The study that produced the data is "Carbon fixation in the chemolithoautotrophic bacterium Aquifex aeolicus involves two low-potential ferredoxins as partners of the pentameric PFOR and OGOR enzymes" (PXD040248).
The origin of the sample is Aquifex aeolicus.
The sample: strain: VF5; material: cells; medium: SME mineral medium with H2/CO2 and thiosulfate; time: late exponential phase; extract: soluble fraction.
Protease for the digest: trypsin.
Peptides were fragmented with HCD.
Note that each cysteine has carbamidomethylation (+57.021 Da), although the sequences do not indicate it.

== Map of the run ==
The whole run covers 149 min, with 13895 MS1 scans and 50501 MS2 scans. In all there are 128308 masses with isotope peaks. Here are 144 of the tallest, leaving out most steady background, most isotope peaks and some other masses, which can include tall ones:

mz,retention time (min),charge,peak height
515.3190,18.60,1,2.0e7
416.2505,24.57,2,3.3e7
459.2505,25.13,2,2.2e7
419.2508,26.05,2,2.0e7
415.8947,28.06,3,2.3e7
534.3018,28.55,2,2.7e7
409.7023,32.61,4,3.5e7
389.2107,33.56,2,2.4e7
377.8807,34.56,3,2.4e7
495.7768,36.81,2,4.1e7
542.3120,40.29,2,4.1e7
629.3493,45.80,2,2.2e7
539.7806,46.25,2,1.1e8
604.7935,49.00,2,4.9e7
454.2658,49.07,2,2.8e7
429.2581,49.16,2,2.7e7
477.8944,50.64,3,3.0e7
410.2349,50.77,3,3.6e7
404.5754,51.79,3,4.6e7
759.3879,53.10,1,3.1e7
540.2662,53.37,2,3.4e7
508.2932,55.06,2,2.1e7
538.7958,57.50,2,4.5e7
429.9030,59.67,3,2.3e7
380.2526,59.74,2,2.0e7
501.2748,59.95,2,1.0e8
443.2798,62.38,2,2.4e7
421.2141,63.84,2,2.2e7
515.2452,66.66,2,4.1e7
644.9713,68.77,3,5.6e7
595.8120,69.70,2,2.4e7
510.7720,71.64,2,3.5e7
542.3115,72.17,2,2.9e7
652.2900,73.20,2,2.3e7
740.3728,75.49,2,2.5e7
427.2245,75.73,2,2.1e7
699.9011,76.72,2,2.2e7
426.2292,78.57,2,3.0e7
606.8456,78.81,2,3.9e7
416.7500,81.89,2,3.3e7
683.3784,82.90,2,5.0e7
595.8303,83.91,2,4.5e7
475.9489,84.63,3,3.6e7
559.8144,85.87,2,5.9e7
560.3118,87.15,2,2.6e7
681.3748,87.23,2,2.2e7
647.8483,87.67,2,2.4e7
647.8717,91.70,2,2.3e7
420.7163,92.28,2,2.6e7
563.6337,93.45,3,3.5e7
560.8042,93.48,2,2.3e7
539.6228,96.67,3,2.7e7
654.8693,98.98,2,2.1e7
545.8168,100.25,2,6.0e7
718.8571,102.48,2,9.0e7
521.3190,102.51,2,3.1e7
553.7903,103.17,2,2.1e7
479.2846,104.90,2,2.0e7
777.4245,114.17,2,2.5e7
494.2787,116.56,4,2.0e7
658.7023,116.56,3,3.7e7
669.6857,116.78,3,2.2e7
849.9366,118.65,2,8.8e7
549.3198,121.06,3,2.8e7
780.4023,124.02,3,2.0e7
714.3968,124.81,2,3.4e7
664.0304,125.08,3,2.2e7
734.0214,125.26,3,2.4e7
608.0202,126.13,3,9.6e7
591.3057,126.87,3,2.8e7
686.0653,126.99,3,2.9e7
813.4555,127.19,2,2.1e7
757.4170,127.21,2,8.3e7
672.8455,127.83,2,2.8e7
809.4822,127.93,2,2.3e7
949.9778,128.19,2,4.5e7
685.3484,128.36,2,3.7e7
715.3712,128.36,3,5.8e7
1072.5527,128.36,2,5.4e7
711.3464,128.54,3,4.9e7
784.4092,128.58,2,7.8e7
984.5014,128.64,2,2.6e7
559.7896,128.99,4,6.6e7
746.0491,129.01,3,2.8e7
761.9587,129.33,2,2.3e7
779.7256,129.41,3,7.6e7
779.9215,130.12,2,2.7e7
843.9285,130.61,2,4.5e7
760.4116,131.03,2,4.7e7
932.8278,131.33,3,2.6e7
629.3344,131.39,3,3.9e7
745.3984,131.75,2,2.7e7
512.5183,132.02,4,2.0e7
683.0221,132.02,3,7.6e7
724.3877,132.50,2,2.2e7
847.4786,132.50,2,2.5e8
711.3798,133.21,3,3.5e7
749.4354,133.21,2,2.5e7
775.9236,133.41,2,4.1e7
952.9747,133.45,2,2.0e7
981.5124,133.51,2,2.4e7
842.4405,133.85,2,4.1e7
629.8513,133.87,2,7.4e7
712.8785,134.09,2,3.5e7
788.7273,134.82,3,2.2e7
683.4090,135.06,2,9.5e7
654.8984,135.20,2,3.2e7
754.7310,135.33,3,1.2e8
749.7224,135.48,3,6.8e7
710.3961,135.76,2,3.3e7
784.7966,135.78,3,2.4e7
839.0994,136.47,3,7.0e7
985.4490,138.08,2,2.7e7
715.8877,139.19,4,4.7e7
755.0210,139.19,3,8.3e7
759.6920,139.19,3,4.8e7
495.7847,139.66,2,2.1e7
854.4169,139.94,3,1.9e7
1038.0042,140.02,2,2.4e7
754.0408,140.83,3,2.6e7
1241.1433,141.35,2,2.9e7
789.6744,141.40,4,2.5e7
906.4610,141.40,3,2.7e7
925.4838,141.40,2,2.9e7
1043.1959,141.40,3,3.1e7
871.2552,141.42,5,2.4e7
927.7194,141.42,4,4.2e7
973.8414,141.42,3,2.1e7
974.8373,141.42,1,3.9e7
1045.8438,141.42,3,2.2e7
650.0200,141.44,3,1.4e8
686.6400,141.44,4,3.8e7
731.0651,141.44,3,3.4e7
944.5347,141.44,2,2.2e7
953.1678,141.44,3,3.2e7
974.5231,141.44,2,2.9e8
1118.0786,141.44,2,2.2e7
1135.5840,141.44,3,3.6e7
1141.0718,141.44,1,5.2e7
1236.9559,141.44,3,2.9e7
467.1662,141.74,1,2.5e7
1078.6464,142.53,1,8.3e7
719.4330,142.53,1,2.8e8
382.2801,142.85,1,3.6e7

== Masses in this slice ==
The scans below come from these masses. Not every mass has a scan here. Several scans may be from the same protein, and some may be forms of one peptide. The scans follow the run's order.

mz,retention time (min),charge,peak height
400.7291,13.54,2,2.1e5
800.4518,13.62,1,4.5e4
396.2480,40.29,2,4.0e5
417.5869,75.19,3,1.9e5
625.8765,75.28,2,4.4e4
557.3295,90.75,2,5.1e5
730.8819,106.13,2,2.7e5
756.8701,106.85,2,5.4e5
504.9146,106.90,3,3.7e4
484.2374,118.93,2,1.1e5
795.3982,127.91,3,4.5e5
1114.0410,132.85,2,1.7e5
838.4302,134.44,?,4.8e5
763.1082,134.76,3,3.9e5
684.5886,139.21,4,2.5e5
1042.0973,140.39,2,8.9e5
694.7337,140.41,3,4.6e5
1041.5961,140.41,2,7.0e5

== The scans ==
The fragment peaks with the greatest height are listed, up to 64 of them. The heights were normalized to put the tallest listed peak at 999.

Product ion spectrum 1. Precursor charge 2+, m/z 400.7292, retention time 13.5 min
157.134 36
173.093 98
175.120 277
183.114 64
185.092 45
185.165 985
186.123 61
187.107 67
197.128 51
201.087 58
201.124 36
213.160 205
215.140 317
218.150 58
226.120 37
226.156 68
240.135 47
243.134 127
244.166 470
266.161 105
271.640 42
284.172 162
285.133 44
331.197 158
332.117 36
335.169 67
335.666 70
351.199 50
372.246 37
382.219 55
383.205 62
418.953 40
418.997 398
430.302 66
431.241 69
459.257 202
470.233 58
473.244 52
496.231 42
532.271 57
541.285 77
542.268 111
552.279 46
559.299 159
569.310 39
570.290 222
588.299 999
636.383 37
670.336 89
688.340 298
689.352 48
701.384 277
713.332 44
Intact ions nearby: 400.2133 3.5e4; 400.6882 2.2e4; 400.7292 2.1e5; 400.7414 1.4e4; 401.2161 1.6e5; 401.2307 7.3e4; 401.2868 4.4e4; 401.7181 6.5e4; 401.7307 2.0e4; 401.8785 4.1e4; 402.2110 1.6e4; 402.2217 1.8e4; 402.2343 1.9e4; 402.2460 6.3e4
Labelled peaks: 244.166 -> y2; 331.197 -> y3; 459.257 -> y5; 588.299 -> y6; 701.384 -> y7; 351.199 -> y7(2+); 213.160 -> b2; 226.156 -> y2-H2O; 570.290 -> y6-H2O; 185.165 -> a2; 185.092 -> internal-SP; 215.140 -> internal-IE-CO; 243.134 -> internal-IE
Top candidate: VIEGASPK
Match confidence: very strong

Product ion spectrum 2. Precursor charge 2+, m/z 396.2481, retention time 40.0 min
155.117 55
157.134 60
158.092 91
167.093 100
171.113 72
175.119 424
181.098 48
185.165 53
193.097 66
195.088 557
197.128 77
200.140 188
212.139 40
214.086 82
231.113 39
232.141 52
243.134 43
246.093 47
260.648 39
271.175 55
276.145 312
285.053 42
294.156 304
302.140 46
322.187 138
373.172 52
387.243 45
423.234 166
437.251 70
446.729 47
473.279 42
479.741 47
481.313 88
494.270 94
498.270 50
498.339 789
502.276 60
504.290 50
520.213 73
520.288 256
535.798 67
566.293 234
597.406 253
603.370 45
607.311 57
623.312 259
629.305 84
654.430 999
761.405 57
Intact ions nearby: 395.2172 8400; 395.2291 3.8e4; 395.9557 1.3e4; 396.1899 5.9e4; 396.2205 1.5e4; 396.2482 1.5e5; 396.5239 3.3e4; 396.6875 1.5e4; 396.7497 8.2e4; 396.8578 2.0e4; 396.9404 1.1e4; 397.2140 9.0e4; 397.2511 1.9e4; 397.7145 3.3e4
Labelled peaks: 175.119 -> y1; 498.339 -> y4; 597.406 -> y5; 654.430 -> y6; 195.088 -> b2; 294.156 -> b3; 504.290 -> b5; 158.092 -> y1-NH3; 271.175 -> y2-NH3; 481.313 -> y4-NH3; 276.145 -> b3-H2O; 167.093 -> a2; 387.243 -> precursor-H2O(2+); 197.128 -> internal-VP
Top candidate: HGVPLLR
Match confidence: very strong

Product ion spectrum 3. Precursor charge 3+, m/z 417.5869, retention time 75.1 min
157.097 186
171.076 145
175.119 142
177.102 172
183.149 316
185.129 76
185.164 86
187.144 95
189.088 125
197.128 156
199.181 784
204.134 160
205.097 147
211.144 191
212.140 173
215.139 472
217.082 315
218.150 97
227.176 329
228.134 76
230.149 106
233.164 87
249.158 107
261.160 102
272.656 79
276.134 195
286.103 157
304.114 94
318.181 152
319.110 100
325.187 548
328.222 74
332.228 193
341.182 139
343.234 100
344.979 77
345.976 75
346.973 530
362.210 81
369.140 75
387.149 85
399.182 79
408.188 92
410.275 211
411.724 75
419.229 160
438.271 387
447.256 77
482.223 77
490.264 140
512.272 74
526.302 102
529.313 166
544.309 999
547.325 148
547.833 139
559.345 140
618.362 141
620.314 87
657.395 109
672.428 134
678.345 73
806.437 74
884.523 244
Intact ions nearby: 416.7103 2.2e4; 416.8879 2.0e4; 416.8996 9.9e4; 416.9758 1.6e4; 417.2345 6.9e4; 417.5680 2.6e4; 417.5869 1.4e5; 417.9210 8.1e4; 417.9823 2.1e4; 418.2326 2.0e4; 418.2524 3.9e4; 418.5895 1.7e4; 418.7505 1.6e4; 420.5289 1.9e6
Labelled peaks: 204.134 -> y2; 332.228 -> y3; 447.256 -> y4; 544.309 -> y5; 272.656 -> y5(2+); 657.395 -> y6; 884.523 -> y8; 547.833 -> y10(2+); 157.097 -> b2; 526.302 -> y5-H2O; 325.187 -> internal-PLN; 341.182 -> internal-PDK; 438.271 -> internal-PLNI
Top candidate: GVPLNIIPDKGK
Match confidence: very strong

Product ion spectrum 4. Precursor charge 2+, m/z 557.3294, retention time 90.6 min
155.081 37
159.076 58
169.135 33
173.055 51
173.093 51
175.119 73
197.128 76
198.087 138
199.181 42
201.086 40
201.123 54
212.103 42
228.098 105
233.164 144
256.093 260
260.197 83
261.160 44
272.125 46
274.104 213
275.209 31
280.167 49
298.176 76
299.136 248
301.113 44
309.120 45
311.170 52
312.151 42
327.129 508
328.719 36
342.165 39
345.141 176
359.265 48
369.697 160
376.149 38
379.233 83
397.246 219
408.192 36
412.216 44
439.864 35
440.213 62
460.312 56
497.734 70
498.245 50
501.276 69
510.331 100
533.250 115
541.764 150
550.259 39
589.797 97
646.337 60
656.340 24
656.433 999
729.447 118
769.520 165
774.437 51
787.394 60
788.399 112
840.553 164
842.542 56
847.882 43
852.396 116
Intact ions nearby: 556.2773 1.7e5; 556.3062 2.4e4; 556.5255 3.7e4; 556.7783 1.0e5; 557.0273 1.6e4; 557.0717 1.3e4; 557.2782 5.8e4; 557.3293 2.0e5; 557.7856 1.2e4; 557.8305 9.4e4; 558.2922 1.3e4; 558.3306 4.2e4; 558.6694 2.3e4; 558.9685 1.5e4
Labelled peaks: 260.197 -> y2; 359.265 -> y3; 460.312 -> y4; 656.433 -> y6; 328.719 -> y6(2+); 769.520 -> y7; 840.553 -> y8; 173.055 -> b2; 274.104 -> b3; 345.141 -> b4; 256.093 -> b3-H2O; 327.129 -> b4-H2O; 440.213 -> b5-H2O; 155.081 -> internal-TA-H2O; 159.076 -> internal-GT; 169.135 -> internal-PV-CO; 173.093 -> internal-TA; 197.128 -> internal-PV; 201.123 -> internal-VT; 280.167 -> internal-PVT-H2O; 298.176 -> internal-PVT; 397.246 -> internal-PVTV; 510.331 -> internal-PVTVI
Top candidate: DGTAIPVTVIK
Match confidence: very strong

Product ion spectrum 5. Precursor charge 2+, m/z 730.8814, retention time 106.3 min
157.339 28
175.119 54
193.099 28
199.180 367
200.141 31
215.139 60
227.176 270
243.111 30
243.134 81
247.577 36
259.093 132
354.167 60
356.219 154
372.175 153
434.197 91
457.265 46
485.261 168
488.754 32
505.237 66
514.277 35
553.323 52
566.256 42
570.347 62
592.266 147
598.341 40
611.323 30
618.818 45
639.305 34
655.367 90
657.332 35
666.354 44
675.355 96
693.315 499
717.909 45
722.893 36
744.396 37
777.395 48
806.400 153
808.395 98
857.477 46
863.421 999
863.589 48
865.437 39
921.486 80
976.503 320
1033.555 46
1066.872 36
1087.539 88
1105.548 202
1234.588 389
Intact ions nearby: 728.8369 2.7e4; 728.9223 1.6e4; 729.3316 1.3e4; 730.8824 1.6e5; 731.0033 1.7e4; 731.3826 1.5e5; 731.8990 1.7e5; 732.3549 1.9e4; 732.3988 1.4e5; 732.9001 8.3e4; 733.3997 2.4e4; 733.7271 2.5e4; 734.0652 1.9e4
Labelled peaks: 434.197 -> y4; 505.237 -> y5; 592.266 -> y6; 693.315 -> y7; 806.400 -> y8; 863.421 -> y9; 976.503 -> y10; 488.754 -> y10(2+); 1105.548 -> y11; 1234.588 -> y12; 227.176 -> b2; 356.219 -> b3; 485.261 -> b4; 598.341 -> b5; 655.367 -> b6; 1087.539 -> y11-H2O; 199.180 -> a2; 457.265 -> a4; 570.347 -> a5; 215.139 -> internal-IT; 243.134 -> internal-LE; 259.093 -> internal-EE; 354.167 -> internal-LEE-H2O; 372.175 -> internal-LEE
Top candidate: LLEELGITSAGSRD
Match confidence: very strong

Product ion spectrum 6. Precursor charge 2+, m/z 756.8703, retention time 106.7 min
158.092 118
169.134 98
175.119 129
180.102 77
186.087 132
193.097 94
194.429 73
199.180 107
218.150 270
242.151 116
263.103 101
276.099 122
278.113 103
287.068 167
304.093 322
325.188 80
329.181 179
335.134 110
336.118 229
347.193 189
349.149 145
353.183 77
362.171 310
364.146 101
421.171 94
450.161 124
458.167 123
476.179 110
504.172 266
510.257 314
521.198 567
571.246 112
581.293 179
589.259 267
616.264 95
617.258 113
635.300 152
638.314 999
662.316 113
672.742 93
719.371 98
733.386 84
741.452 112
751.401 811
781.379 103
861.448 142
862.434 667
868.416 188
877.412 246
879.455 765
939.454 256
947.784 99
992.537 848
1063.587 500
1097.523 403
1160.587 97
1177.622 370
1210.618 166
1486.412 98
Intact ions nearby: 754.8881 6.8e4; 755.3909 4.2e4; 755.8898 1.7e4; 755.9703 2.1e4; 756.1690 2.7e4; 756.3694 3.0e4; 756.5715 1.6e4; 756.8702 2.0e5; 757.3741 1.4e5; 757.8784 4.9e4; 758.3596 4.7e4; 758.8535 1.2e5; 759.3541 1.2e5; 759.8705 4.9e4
Labelled peaks: 218.150 -> y2; 347.193 -> y3; 510.257 -> y4; 581.293 -> y5; 638.314 -> y6; 751.401 -> y7; 879.455 -> y8; 992.537 -> y9; 1063.587 -> y10; 1177.622 -> y11; 336.118 -> b3; 450.161 -> b4; 521.198 -> b5; 329.181 -> y3-H2O; 733.386 -> y7-H2O; 861.448 -> y8-H2O; 862.434 -> y8-NH3; 1160.587 -> y11-NH3; 504.172 -> b5-NH3; 616.264 -> b6-H2O; 617.258 -> b6-NH3; 158.092 -> internal-NA-CO; 186.087 -> internal-NA; 242.151 -> internal-LQ; 278.113 -> internal-YN; 335.134 -> internal-GYN; 349.149 -> internal-YNA; 421.171 -> internal-GAYE
Top candidate: DGYNALQIGAYEAK
Match confidence: very strong

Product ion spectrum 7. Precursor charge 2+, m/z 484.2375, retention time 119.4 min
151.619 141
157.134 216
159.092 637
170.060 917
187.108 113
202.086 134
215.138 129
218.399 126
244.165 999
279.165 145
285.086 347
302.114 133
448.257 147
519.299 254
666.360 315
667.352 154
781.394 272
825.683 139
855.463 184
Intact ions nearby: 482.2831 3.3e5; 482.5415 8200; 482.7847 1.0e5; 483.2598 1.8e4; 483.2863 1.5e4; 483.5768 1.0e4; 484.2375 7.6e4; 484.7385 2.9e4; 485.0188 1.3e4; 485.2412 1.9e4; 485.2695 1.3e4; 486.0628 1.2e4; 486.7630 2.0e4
Labelled peaks: 244.165 -> y2; 448.257 -> y4; 519.299 -> y5; 666.360 -> y6; 781.394 -> y7; 302.114 -> b2; 159.092 -> imm. W
Top candidate: WDFAGFPK
Match confidence: very strong

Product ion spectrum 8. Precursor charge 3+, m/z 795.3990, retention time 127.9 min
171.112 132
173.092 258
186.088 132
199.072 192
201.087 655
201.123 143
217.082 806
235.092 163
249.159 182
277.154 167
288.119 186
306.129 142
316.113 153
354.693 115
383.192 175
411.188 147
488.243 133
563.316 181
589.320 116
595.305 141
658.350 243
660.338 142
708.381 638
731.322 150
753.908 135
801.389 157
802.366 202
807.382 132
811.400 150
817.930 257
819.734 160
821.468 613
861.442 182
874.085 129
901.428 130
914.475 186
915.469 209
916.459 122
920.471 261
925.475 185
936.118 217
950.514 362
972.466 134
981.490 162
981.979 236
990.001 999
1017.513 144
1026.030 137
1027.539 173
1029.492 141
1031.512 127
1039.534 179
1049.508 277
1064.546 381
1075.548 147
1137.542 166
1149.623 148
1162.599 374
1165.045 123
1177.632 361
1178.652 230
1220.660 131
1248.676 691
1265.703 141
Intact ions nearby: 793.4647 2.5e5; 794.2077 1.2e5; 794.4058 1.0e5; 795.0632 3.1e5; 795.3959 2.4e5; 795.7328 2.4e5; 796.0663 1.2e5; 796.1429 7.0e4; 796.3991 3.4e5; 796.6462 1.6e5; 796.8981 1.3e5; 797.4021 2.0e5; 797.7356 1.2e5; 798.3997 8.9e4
Labelled peaks: 235.092 -> y2; 306.129 -> y3; 595.305 -> b4; 708.381 -> b5; 354.693 -> b5(2+); 821.468 -> b6; 950.514 -> b7; 1064.546 -> b8; 1177.632 -> b9; 589.320 -> b9(2+); 1248.676 -> b10; 817.930 -> b13(2+); 861.442 -> b14(2+); 925.475 -> b15(2+); 990.001 -> b16(2+); 1039.534 -> b17(2+); 217.082 -> y2-H2O; 288.119 -> y3-H2O; 731.322 -> y7-H2O; 916.459 -> b15-H2O(2+); 981.490 -> b16-NH3(2+); 171.112 -> internal-VA; 173.092 -> internal-AE-CO; 201.087 -> internal-AE
Top candidate: RYQFIIENLAKEESQEVAES selected as M+1
Match confidence: very strong

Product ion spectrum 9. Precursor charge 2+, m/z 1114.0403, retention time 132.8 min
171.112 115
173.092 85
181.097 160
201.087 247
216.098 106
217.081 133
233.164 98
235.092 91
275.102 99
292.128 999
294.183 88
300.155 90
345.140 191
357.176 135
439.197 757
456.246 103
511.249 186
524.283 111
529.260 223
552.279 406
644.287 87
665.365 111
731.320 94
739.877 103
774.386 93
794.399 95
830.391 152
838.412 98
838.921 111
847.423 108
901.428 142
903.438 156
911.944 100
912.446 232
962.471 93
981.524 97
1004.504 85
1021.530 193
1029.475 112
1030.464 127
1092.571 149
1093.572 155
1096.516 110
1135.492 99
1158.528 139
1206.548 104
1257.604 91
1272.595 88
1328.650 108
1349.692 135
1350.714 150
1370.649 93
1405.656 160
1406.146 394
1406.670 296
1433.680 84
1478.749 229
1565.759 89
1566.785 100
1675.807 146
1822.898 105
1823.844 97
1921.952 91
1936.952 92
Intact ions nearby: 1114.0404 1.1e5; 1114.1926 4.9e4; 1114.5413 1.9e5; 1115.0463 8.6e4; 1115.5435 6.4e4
Labelled peaks: 235.092 -> y2; 1135.492 -> y10; 1206.548 -> y11; 1433.680 -> y13; 1675.807 -> y15; 838.412 -> y15(2+); 292.128 -> b2; 439.197 -> b3; 552.279 -> b4; 665.365 -> b5; 794.399 -> b6; 1021.530 -> b8; 1092.571 -> b9; 1349.692 -> b11; 1478.749 -> b12; 739.877 -> b12(2+); 1565.759 -> b13; 847.423 -> b14(2+); 1822.898 -> b15; 911.944 -> b15(2+); 1921.952 -> b16; 217.081 -> y2-H2O; 644.287 -> y6-H2O; 731.320 -> y7-H2O; 275.102 -> b2-NH3; 1004.504 -> b8-NH3; 774.386 -> b13-H2O(2+); 838.921 -> b14-NH3(2+); 903.438 -> b15-NH3(2+); 524.283 -> a4; 171.112 -> internal-VA; 173.092 -> internal-AE-CO; 201.087 -> internal-AE; 216.098 -> internal-SQ; 300.155 -> internal-EVA; 345.140 -> internal-ESQ; 357.176 -> internal-IEN; 1093.572 -> b9 iso1
Top candidate: YQFIIENLAKEESQEVAES
Match confidence: very strong

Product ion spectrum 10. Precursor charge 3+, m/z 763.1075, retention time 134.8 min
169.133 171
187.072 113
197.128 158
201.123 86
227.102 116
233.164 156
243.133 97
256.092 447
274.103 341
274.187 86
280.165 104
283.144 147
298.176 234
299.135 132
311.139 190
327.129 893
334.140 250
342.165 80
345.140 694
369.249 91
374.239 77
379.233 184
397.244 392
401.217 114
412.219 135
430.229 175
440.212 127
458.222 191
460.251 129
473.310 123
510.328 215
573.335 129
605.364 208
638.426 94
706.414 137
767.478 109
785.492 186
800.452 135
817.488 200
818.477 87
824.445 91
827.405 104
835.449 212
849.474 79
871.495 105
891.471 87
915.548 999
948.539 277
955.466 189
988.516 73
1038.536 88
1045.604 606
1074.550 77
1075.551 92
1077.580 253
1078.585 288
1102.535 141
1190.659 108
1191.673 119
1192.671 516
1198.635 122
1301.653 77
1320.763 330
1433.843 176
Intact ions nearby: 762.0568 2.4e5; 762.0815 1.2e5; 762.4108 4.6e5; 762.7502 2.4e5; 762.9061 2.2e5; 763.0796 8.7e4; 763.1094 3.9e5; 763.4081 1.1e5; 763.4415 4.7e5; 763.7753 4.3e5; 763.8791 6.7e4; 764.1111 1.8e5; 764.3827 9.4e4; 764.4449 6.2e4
Compared with scan 4, this peptide measures about 1173.66 Da heavier. The peaks in common include scan 4's b3 and b4. Shifted by that mass, divided by the ion's charge: scan 4's y2 to 1433.843 (y12 here), y6(2+) to 915.548 (y16(2+) here).
Labelled peaks: 374.239 -> y3; 473.310 -> y4; 849.474 -> y7; 948.539 -> y8; 1045.604 -> y9; 1192.671 -> y10; 1320.763 -> y11; 1433.843 -> y12; 817.488 -> y14(2+); 915.548 -> y16(2+); 274.103 -> b3; 345.140 -> b4; 458.222 -> b5; 256.092 -> b3-H2O; 327.129 -> b4-H2O; 440.212 -> b5-H2O; 430.229 -> a5; 169.133 -> internal-PV-CO; 197.128 -> internal-PV; 201.123 -> internal-VT; 280.165 -> internal-PVT-H2O; 298.176 -> internal-PVT; 397.244 -> internal-PVTV; 510.328 -> internal-PVTVI; 638.426 -> internal-PVTVIK
Top candidate: DGTAIPVTVIKFPVNYVVQVK
Match confidence: very strong
Looks chimeric with: EGFIEIETPFLTK, charge 2, m/z 762.40; its peaks: 187.072 -> b2; 334.140 -> b3; 605.364 -> y5; 706.414 -> y6; 835.449 -> y7; 1077.580 -> y9; 1190.659 -> y10

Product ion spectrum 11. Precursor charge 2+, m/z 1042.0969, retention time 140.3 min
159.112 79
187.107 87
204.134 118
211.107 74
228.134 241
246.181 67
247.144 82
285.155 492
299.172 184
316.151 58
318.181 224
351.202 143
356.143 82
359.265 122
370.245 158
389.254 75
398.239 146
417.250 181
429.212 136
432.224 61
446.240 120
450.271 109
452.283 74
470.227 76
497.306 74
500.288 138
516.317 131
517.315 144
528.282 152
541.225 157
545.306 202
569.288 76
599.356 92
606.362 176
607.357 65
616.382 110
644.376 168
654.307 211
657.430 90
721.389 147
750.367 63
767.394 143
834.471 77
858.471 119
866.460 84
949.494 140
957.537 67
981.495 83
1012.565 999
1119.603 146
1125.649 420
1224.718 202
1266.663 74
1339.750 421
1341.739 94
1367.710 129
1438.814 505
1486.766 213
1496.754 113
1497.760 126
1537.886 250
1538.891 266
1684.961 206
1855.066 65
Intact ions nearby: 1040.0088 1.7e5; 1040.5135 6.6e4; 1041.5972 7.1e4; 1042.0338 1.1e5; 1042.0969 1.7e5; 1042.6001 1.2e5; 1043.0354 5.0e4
Labelled peaks: 246.181 -> y2; 359.265 -> y3; 657.430 -> y6; 1012.565 -> y9; 1125.649 -> y10; 1224.718 -> y11; 1339.750 -> y12; 1438.814 -> y13; 1537.886 -> y14; 1684.961 -> y15; 1855.066 -> y17; 228.134 -> b2; 285.155 -> b3; 398.239 -> b4; 545.306 -> b5; 644.376 -> b6; 858.471 -> b8; 957.537 -> b9; 834.471 -> y15-NH3(2+); 211.107 -> b2-NH3; 528.282 -> b5-NH3; 370.245 -> a4; 517.315 -> a5; 616.382 -> a6; 247.144 -> internal-FV; 299.172 -> internal-QGL; 318.181 -> internal-GLF; 356.143 -> internal-PEE; 417.250 -> internal-GLFV; 446.240 -> internal-QGLF; 541.225 -> internal-PEENA; 654.307 -> internal-PEENAI; 1538.891 -> y14 iso1
Top candidate: VQGLFVVDVLPEENAILVK selected as M+1
Match confidence: very strong

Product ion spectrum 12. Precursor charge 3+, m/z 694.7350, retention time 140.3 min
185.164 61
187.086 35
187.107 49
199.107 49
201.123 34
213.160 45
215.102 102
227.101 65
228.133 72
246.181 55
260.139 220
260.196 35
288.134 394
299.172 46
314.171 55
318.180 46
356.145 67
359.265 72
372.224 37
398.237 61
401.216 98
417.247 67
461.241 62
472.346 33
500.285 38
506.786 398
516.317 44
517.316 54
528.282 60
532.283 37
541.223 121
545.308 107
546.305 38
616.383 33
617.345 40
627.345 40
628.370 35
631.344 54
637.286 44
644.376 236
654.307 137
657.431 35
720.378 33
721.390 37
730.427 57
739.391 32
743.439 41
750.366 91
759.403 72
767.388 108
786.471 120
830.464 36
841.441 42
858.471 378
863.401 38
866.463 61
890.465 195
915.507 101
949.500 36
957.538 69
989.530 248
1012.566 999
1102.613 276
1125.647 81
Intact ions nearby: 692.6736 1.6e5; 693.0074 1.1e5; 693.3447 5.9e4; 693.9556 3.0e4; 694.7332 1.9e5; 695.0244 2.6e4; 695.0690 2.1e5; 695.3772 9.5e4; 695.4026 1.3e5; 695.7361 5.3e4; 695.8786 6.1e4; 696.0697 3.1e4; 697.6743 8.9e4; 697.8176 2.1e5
Labelled peaks: 246.181 -> y2; 359.265 -> y3; 472.346 -> y4; 657.431 -> y6; 786.471 -> y7; 915.507 -> y8; 1012.566 -> y9; 506.786 -> y9(2+); 1125.647 -> y10; 228.133 -> b2; 398.237 -> b4; 545.308 -> b5; 644.376 -> b6; 743.439 -> b7; 858.471 -> b8; 957.538 -> b9; 528.282 -> b5-NH3; 627.345 -> b6-NH3; 841.441 -> b8-NH3; 517.316 -> a5; 616.383 -> a6; 185.164 -> internal-VL-CO; 187.107 -> internal-VD-CO; 199.107 -> internal-PE-CO; 213.160 -> internal-VL; 215.102 -> internal-VD; 227.101 -> internal-PE; 299.172 -> internal-QGL; 314.171 -> internal-VVD; 318.180 -> internal-GLF; 356.145 -> internal-PEE; 417.247 -> internal-GLFV; 461.241 -> internal-FVVD; 541.223 -> internal-PEENA; 654.307 -> internal-PEENAI
Top candidate: VQGLFVVDVLPEENAILVK
Match confidence: very strong
Looks chimeric with: TWLVCLDEILK, charge 2, m/z 695.38; its peaks: 260.196 -> y2; 288.134 -> b2; 401.216 -> b3; 500.285 -> b4; 617.345 -> y5; 890.465 -> y7; 989.530 -> y8; 1102.613 -> y9

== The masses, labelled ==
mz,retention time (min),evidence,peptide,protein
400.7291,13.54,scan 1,VIEGASPK,Uncharacterized protein (O67626)
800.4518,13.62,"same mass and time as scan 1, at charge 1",VIEGASPK,Uncharacterized protein (O67626)
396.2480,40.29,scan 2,HGVPLLR,rplC
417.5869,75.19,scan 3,GVPLNIIPDKGK,Uncharacterized protein (O67626)
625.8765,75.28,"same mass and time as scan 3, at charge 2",GVPLNIIPDKGK,Uncharacterized protein (O67626)
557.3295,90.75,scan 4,DGTAIPVTVIK,rplC
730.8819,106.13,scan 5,LLEELGITSAGSRD,Uncharacterized protein (O67626)
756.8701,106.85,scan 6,DGYNALQIGAYEAK,rplC
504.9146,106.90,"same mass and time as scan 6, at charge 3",DGYNALQIGAYEAK,rplC
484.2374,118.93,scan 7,WDFAGFPK,rplC
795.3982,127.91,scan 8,RYQFIIENLAKEESQEVAES selected as M+1,rplC
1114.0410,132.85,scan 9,YQFIIENLAKEESQEVAES,rplC
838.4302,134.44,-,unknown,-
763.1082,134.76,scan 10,DGTAIPVTVIKFPVNYVVQVK,rplC
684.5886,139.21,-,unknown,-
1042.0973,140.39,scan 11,VQGLFVVDVLPEENAILVK selected as M+1,rplC
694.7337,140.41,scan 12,VQGLFVVDVLPEENAILVK,rplC
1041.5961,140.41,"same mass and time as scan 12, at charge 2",VQGLFVVDVLPEENAILVK,rplC

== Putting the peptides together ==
- Scans 1, 3 and 5: 3 peptides of Uncharacterized protein (aq_1740, O67626). These scans cover residues 139-172 of its 172 residues.
- Scans 2, 4, 6, 7, 8, 9, 10, 11 and 12: 8 peptides of Large ribosomal subunit protein uL3 (rplC, O66431). These scans cover residues 19-39, 45-58, 73-79, 128-135, 174-192 and 222-241 of its 241 residues.